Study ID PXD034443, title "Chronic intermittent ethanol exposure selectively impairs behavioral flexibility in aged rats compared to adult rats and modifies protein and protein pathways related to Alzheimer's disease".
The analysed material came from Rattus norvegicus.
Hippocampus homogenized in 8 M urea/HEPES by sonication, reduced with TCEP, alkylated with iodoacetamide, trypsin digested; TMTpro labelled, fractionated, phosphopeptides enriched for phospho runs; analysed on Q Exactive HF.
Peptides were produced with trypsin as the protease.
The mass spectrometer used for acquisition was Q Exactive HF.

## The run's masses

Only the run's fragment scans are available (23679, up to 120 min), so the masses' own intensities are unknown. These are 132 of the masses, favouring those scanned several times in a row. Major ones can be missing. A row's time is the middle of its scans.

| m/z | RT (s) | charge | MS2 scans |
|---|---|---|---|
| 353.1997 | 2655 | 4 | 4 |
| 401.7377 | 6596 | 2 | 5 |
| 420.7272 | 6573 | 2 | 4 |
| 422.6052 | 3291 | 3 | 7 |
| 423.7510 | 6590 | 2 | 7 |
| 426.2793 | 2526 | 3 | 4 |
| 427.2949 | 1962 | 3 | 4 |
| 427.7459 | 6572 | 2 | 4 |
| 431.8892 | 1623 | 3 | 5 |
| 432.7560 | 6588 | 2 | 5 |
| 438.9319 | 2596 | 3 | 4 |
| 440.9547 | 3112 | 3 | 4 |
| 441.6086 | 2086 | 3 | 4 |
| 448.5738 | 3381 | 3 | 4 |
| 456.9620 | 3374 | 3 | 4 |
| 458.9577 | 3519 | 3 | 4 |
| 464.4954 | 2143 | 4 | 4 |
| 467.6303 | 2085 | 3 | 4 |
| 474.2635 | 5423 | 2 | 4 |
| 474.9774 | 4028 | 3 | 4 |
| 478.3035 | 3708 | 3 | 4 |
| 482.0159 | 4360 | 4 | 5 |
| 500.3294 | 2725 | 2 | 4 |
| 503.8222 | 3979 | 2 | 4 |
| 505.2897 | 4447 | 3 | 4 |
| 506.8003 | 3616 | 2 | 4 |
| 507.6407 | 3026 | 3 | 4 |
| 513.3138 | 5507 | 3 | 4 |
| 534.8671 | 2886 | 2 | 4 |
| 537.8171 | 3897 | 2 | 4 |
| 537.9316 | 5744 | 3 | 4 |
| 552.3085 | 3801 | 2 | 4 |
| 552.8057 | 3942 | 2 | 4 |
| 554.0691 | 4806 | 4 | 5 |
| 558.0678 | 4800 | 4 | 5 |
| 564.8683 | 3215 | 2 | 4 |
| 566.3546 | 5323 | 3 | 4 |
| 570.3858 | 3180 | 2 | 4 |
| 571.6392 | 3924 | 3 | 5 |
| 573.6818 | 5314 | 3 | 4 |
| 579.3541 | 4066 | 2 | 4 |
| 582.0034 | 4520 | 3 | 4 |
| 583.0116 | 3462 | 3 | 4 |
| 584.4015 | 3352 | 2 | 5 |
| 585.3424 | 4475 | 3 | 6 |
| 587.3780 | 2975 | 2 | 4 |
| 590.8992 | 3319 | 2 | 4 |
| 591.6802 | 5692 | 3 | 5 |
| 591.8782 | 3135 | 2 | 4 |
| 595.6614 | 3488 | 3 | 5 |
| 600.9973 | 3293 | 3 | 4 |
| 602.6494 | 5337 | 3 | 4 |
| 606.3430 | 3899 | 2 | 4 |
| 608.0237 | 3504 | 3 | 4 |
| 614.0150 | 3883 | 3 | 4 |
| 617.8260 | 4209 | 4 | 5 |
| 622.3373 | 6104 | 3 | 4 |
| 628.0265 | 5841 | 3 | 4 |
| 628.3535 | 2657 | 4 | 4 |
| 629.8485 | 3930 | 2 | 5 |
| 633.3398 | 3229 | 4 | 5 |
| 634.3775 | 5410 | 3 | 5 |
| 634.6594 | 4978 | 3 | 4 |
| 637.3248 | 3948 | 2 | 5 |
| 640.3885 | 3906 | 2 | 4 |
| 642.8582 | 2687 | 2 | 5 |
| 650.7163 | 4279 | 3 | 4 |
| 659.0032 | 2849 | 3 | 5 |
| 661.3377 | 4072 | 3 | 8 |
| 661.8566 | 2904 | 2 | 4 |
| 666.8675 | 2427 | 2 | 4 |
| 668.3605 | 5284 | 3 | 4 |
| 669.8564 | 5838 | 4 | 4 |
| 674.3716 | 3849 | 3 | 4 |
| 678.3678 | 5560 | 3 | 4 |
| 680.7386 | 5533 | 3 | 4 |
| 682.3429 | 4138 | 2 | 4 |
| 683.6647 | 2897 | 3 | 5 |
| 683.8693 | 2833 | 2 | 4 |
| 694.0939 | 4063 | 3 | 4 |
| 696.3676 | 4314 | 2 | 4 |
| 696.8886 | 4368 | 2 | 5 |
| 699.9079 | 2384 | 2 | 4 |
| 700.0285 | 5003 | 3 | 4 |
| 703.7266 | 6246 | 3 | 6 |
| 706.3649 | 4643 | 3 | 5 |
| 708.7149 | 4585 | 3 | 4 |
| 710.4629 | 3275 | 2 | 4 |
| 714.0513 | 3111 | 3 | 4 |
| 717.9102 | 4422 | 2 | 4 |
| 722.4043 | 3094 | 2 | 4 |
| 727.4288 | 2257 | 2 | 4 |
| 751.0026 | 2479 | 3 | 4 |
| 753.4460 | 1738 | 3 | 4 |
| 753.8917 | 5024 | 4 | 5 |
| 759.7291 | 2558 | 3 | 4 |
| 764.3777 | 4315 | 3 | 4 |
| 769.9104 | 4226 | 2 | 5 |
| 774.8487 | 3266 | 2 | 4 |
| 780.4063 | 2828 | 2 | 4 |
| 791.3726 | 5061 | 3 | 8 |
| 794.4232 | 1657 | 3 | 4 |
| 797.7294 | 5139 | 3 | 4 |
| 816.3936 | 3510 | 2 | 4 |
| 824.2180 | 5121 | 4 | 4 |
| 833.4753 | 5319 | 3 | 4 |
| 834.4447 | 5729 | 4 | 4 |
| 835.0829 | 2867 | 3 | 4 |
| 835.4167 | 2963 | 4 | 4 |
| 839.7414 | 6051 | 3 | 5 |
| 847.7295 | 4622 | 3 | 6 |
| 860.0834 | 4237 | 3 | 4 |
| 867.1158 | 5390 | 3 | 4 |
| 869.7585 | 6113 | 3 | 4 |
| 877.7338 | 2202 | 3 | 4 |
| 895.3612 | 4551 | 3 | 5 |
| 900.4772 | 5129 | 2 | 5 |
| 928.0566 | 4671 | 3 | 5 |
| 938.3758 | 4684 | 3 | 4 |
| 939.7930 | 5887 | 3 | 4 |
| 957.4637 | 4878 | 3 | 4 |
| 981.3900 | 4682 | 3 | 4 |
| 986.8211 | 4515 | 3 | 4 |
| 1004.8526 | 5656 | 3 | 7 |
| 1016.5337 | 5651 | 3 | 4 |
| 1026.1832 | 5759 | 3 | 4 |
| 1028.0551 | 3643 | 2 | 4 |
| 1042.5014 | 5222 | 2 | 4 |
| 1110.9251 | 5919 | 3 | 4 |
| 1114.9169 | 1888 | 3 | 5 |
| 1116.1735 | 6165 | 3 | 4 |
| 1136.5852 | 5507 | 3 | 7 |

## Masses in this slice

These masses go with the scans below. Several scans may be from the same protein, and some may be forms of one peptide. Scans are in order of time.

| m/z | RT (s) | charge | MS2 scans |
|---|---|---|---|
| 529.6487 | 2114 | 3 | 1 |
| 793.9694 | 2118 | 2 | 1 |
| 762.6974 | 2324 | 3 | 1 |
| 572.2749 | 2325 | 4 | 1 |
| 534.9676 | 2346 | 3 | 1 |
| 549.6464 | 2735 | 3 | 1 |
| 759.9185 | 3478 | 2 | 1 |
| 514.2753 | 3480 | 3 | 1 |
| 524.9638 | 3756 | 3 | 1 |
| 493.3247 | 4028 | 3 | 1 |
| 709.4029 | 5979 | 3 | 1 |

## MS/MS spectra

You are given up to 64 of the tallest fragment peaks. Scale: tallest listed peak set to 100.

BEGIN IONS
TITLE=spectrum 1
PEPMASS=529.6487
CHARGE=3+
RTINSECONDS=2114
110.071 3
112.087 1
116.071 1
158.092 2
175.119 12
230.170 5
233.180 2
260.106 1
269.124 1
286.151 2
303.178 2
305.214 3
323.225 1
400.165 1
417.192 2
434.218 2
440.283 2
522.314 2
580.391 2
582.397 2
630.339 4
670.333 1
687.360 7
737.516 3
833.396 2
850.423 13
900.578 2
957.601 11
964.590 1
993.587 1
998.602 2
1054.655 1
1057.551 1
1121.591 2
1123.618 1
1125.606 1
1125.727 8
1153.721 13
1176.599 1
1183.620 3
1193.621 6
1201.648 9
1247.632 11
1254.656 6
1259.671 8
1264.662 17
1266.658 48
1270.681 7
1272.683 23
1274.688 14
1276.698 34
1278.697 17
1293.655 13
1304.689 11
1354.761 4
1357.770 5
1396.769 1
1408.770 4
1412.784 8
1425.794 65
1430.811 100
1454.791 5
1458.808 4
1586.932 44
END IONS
Peak labels: y1 at 175.12, y2 at 303.18, y3 at 434.22, y5 at 630.34, y6 at 687.36, y7 at 850.42, b1 at 737.52, b2 at 900.58, b3 at 957.60, b4 at 1054.66, b5 at 1153.72, y1-NH3 at 158.09, y2-NH3 at 286.15, y3-NH3 at 417.19, y6-NH3 at 670.33, y7-NH3 at 833.40, a5 at 1125.73, prec at 1586.93, immonium R-NH3 at 112.09, intact tag at 305.21
What it could be:
  (+304.21)-K(+304.21)YGPVMQR	0.90
Protein: Nck-associated protein 1 (Nckap1, P55161)

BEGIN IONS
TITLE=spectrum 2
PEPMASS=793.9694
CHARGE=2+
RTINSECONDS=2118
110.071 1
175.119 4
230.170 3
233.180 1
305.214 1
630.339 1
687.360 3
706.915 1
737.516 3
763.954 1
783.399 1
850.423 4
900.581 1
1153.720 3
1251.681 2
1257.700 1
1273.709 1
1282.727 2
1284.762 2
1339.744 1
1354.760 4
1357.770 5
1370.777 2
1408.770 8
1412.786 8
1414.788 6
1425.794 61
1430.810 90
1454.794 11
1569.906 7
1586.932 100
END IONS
The same neutral mass as scan 1, at another charge and at about the same time. The peaks in common include scan 1's b1, b2, b5, y1, y5, y6 and y7.
Peak labels: y1 at 175.12, y5 at 630.34, y6 at 687.36, y7 at 850.42, b1 at 737.52, b2 at 900.58, b5 at 1153.72, b6 at 1284.76, b7++ at 706.92, prec at 1586.93, intact tag at 305.21
What it could be:
  (+304.21)-K(+304.21)YGPVMQR	0.90
Protein: Nck-associated protein 1 (Nckap1, P55161)

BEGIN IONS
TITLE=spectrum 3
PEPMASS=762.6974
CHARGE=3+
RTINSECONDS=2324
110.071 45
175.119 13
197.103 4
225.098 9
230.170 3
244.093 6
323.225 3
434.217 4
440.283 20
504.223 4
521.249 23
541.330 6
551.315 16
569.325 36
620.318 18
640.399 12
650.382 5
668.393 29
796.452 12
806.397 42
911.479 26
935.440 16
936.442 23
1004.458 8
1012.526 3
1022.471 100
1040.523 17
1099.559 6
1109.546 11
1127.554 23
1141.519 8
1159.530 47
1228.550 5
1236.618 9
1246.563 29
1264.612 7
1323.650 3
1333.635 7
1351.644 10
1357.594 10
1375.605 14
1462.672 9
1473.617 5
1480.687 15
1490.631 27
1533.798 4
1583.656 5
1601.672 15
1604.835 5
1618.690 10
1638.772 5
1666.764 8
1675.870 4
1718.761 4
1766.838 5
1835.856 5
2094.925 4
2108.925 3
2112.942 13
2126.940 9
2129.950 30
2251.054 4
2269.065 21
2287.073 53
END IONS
Peak labels: y1 at 175.12, y3 at 434.22, y4 at 521.25, y5 at 620.32, y6 at 806.40, y7 at 935.44, y8 at 1022.47, y9 at 1159.53, y10 at 1246.56, y11 at 1375.61, y12 at 1490.63, y13 at 1618.69, b2 at 569.33, b3 at 668.39, b4 at 796.45, b5 at 911.48, b6 at 1040.52, b7 at 1127.55, b8 at 1264.61, b9 at 1351.64, b10 at 1480.69, b11 at 1666.76, y4-NH3 at 504.22, y8-H2O at 1004.46, y9-H2O at 1141.52, y10-H2O at 1228.55, y11-H2O at 1357.59, y12-NH3 at 1473.62, y13-NH3 at 1601.67, b2-H2O at 551.32, b3-H2O at 650.38, b7-H2O at 1109.55, b9-H2O at 1333.64, b10-H2O at 1462.67, b15-NH3 at 2094.93, a1 at 440.28, a2 at 541.33, a3 at 640.40, a6 at 1012.53, a7 at 1099.56, a8 at 1236.62, a9 at 1323.65, a11 at 1638.77, int SH-CO at 197.10, int SH at 225.10, int QD at 244.09, immonium H at 110.07
What it could be:
  (+304.21)-YTVQDESHSEWVSC(+57.02)VR	0.99
Protein: Small ribosomal subunit protein RACK1 (Rack1, P63245)

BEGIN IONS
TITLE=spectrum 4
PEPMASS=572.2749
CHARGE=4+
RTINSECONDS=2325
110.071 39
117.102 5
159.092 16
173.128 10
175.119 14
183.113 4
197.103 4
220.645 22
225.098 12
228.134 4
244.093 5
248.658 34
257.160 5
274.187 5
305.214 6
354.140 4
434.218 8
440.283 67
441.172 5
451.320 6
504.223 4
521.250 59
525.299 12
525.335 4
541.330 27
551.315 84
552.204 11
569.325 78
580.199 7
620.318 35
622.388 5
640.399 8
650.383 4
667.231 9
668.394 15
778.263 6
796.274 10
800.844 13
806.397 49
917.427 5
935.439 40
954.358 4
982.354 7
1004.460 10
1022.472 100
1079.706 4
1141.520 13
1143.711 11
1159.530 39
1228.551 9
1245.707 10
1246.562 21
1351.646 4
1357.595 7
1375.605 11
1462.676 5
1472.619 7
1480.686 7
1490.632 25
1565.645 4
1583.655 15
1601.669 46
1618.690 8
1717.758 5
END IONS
The same neutral mass as scan 3, in a different charge state and at about the same time. Shared peaks include that scan's y6, y7, y8, y9, y10, y11, y12 and y13.
Peak labels: y1 at 175.12, y2 at 274.19, y3 at 434.22, y4 at 521.25, y5 at 620.32, y6 at 806.40, y7 at 935.44, y8 at 1022.47, y9 at 1159.53, y10 at 1246.56, y11 at 1375.61, y12 at 1490.63, y13 at 1618.69, y14 at 1717.76, b2 at 569.33, b3 at 668.39, b9 at 1351.65, b10 at 1480.69, y2-NH3 at 257.16, y4-NH3 at 504.22, y7-H2O at 917.43, y8-H2O at 1004.46, y9-H2O at 1141.52, y10-H2O at 1228.55, y11-H2O at 1357.60, y12-H2O at 1472.62, y13-NH3 at 1601.67, y13-H2O++ at 800.84, b2-H2O at 551.32, b3-H2O at 650.38, b10-H2O at 1462.68, a1 at 440.28, a2 at 541.33, a3 at 640.40, int SH-CO at 197.10, int SH at 225.10, int VQ at 228.13, int QD at 244.09, int ESH at 354.14, int ESHS at 441.17, immonium H at 110.07, immonium W at 159.09, intact tag at 305.21
What it could be:
  (+304.21)-YTVQDESHSEWVSC(+57.02)VR	0.99
Protein: Small ribosomal subunit protein RACK1 (Rack1, P63245)

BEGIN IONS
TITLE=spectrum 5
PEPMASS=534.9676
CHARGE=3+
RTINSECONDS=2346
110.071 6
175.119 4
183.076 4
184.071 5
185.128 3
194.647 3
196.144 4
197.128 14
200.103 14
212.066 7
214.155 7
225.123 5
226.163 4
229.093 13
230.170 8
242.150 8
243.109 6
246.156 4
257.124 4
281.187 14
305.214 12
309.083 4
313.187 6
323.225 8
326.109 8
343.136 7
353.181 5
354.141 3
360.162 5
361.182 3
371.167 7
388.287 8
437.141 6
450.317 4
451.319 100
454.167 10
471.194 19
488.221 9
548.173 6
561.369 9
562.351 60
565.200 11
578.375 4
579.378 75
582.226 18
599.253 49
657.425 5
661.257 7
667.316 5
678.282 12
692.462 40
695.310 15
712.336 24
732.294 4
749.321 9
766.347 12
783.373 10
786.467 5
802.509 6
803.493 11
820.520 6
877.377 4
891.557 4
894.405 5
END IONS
Peak labels: y1 at 451.32, y1++ at 226.16, y2 at 579.38, y3 at 692.46, y4 at 820.52, y5 at 891.56, b2 at 229.09, b3 at 343.14, b4 at 471.19, b5 at 599.25, b6 at 712.34, b7 at 783.37, y2-H2O at 561.37, y2-NH3 at 562.35, y4-H2O at 802.51, y4-NH3 at 803.49, b2-NH3 at 212.07, b3-NH3 at 326.11, b4-NH3 at 454.17, b5-NH3 at 582.23, b6-NH3 at 695.31, b7-NH3 at 766.35, b8-NH3 at 894.41, int LA at 185.13, int AQ at 200.10, int QL-CO at 214.16, int QL at 242.15, int NQ at 243.11, int QQ at 257.12, int QLA at 313.19, int NQQ at 371.17, intact tag at 305.21
What it could be:
  NNNQQLAQLQK(+304.21)	0.99
Protein: Nck-associated protein 1 (Nckap1, P55161)

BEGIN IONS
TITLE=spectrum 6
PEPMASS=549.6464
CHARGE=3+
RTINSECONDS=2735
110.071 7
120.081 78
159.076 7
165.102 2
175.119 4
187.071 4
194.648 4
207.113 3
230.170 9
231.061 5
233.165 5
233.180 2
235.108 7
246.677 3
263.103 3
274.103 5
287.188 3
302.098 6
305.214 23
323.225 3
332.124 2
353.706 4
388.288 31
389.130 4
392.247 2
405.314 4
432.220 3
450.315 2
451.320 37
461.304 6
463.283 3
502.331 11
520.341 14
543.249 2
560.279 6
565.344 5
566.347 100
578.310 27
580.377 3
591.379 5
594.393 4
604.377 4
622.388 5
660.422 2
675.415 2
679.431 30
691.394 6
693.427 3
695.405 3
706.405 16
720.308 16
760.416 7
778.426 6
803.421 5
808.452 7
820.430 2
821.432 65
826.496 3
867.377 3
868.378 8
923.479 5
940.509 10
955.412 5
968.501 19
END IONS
Peak labels: y1 at 451.32, y2 at 566.35, y3 at 679.43, y4 at 826.50, b2 at 520.34, b3 at 591.38, b4 at 706.41, b4++ at 353.71, b5 at 821.43, b6 at 968.50, b2-H2O at 502.33, b3-H2O++ at 287.19, b5-H2O at 803.42, a1 at 405.31, a6 at 940.51, int SA at 159.08, int AD at 187.07, int DD at 231.06, int DF-CO at 235.11, int DF at 263.10, int SAD at 274.10, int ADD at 302.10, int SADD at 389.13, immonium F at 120.08, intact tag at 305.21
What it could be:
  K(+304.21)SADDFIDK(+304.21)	0.95
Protein: Nck-associated protein 1 (Nckap1, P55161)

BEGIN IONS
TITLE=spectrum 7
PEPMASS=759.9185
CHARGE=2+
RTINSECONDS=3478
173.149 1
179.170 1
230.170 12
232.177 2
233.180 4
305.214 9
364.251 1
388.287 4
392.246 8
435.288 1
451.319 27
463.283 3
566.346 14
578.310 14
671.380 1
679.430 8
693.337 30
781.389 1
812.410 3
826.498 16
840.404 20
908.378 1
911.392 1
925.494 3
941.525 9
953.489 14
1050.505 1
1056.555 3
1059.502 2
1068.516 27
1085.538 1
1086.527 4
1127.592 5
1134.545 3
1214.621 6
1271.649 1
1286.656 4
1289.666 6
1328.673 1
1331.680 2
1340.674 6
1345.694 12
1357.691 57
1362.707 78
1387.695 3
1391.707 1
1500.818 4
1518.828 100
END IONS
Compared with scan 6, the neutral mass is about 128.09 Da lighter. Recurring here: scan 6's y1, y2, y3 and y4. Shifted by that mass: that scan's b2 to 392.25 (b1 here), b3 to 463.28 (b2 here), b4 to 578.31 (b3 here), b5 to 693.34 (b4 here), b6 to 840.40 (b5 here).
Peak labels: y1 at 451.32, y2 at 566.35, y3 at 679.43, y4 at 826.50, y5 at 941.53, y6 at 1056.56, y7 at 1127.59, b1 at 392.25, b2 at 463.28, b3 at 578.31, b4 at 693.34, b5 at 840.40, b6 at 953.49, b7 at 1068.52, b7-H2O at 1050.51, a1 at 364.25, a2 at 435.29, a5 at 812.41, a6 at 925.49, prec at 1518.83, intact tag at 305.21
What it could be:
  (+304.21)-SADDFIDK(+304.21)	0.99
Protein: Nck-associated protein 1 (Nckap1, P55161)

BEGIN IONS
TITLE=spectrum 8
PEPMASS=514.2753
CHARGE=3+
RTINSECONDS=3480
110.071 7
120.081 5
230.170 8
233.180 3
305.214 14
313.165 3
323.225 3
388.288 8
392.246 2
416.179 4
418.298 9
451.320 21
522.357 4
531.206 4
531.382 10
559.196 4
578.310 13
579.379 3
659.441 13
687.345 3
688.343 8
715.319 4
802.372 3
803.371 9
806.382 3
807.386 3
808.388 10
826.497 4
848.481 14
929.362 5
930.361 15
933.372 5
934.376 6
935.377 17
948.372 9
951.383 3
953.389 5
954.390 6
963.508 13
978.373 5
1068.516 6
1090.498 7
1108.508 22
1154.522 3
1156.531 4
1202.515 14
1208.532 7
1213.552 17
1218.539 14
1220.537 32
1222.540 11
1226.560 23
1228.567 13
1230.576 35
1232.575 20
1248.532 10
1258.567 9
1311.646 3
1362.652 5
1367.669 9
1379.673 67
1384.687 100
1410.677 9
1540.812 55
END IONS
Peak labels: y1 at 451.32, y4 at 826.50, y5 at 963.51, b1 at 392.25, b3 at 578.31, b4 at 715.32, b7 at 1090.50, prec at 1540.81, immonium F at 120.08, intact tag at 305.21
What it could be:
  (+304.21)-SADDFIDK(+304.21) + a sodium ion in place of a proton (+21.982 Da) (site open)	0.40
  another sequence or form	0.60
Protein: Nck-associated protein 1 (Nckap1, P55161), if the peptide is right

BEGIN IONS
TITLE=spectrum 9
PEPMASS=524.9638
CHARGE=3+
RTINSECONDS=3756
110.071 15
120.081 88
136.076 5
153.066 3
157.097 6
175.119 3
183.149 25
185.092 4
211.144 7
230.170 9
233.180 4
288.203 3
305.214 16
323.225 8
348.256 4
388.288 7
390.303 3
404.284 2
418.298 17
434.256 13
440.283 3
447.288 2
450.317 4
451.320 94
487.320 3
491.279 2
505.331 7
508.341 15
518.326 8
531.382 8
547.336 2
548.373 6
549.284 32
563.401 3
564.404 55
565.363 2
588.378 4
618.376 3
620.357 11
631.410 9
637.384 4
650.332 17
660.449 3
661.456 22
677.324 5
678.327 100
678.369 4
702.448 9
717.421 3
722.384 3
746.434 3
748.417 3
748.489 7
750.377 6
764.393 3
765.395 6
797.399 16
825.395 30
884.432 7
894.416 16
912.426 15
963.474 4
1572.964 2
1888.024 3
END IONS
Peak labels: y1 at 451.32, y2 at 564.40, y3 at 661.46, y4 at 748.49, b1 at 434.26, b2 at 549.28, b3 at 678.33, b4 at 825.40, b5 at 912.43, b5-H2O at 894.42, a3 at 650.33, a4 at 797.40, a5 at 884.43, int SP-CO at 157.10, int PL-CO at 183.15, int SP at 185.09, int PL at 211.14, immonium F at 120.08, intact tag at 305.21
What it could be:
  (+304.21)-EDEFSPLK(+304.21)	0.99
Protein: UDP-N-acetylglucosamine pyrophosphorylase 1 (Uap1, D3ZF39)

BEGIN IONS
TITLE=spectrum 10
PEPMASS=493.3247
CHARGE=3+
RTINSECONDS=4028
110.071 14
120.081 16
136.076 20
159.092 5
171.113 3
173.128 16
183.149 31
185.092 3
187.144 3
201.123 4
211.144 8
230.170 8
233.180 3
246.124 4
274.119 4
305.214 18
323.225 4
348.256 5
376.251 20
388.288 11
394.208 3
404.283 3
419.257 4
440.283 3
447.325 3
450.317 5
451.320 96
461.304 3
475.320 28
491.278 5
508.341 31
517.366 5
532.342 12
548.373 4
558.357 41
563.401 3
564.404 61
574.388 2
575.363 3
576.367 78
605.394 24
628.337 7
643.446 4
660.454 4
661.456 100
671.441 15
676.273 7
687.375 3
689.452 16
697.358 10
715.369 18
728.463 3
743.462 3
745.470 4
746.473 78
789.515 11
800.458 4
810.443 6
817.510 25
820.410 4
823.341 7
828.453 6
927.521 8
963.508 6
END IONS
Peak labels: y1 at 451.32, y2 at 564.40, y3 at 661.46, y5 at 789.52, b1 at 376.25, b2 at 475.32, b3 at 576.37, b4 at 689.45, b5 at 746.47, b6 at 817.51, y3-H2O at 643.45, b3-H2O at 558.36, b4-H2O at 671.44, b5-H2O at 728.46, a1 at 348.26, a2 at 447.33, a3 at 548.37, int LG at 171.11, int VT-CO at 173.13, int PL-CO at 183.15, int VT at 201.12, int PL at 211.14, intact tag at 305.21
What it could be:
  (+304.21)-AVTLGAPLK(+304.21)	0.99
Protein: Metal transporter (Cnnm3, D4ACK7)

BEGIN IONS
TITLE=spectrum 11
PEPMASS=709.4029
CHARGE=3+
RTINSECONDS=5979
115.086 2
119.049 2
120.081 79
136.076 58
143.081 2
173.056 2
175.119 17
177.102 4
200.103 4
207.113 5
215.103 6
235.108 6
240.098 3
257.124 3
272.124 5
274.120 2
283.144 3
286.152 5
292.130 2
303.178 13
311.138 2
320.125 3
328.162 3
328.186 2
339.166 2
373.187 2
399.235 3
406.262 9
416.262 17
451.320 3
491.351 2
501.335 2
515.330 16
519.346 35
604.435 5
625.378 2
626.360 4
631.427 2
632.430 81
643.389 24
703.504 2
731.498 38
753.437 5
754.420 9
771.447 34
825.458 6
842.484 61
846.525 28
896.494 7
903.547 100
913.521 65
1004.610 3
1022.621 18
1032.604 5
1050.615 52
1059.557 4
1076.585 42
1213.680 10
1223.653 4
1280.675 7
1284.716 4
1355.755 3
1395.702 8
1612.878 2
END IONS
Peak labels: y1 at 175.12, y2 at 303.18, y3 at 416.26, y4 at 515.33, y5 at 643.39, y6 at 771.45, y7 at 842.48, y8 at 913.52, y9 at 1076.59, y10 at 1223.65, y11 at 1280.68, y12 at 1395.70, b1 at 406.26, b2 at 519.35, b3 at 632.43, b4 at 731.50, b5 at 846.53, b6 at 903.55, b7 at 1050.62, b8 at 1213.68, b9 at 1284.72, b10 at 1355.76, y2-NH3 at 286.15, y3-NH3 at 399.24, y5-NH3 at 626.36, y6-NH3 at 754.42, y7-NH3 at 825.46, y8-NH3 at 896.49, y9-NH3 at 1059.56, b2-H2O at 501.34, b7-H2O at 1032.60, a2 at 491.35, a3 at 604.44, a4 at 703.50, a7 at 1022.62, int AA-CO at 115.09, int AA at 143.08, int DG at 173.06, int AQ at 200.10, int YA-CO at 207.11, int VD at 215.10, int YA at 235.11, int QQ at 257.12, int VDG at 272.12, int FY-CO at 283.14, int FY at 311.14, int DGF at 320.13, int AQQ at 328.16, int LVD at 328.19, immonium F at 120.08, immonium Y at 136.08
What it could be:
  (+304.21)-TLLVDGFYAAQQVLQR	0.99
Protein: Trimethyllysine dioxygenase, mitochondrial (Tmlhe, Q91ZW6)

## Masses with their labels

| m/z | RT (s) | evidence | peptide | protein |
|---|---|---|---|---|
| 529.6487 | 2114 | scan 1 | (+304.21)-K(+304.21)YGPVMQR | Nckap1 |
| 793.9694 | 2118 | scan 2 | (+304.21)-K(+304.21)YGPVMQR | Nckap1 |
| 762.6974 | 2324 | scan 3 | (+304.21)-YTVQDESHSEWVSC(+57.02)VR | Rack1 |
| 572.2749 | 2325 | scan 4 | (+304.21)-YTVQDESHSEWVSC(+57.02)VR | Rack1 |
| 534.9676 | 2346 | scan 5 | NNNQQLAQLQK(+304.21) | Nckap1 |
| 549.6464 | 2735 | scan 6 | K(+304.21)SADDFIDK(+304.21) | Nckap1 |
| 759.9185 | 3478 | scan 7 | (+304.21)-SADDFIDK(+304.21) | Nckap1 |
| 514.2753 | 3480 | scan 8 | (+304.21)-SADDFIDK(+304.21) with a sodium ion in place of a proton (+21.982 Da) (unlocalised) (only a guess) | Nckap1, if the peptide is right |
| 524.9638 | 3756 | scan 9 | (+304.21)-EDEFSPLK(+304.21) | Uap1 |
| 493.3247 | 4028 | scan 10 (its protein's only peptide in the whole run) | (+304.21)-AVTLGAPLK(+304.21) | Cnnm3 (rests on one peptide) |
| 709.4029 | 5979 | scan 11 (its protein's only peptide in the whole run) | (+304.21)-TLLVDGFYAAQQVLQR | Tmlhe (rests on one peptide) |

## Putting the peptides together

- Scans 1, 2, 5, 6 and 7: 4 peptides of Nck-associated protein 1 (Nckap1, P55161). These scans cover residues 71-81, 395-403 and 421-428 of its 1128 residues. Scan 8 may belong here too.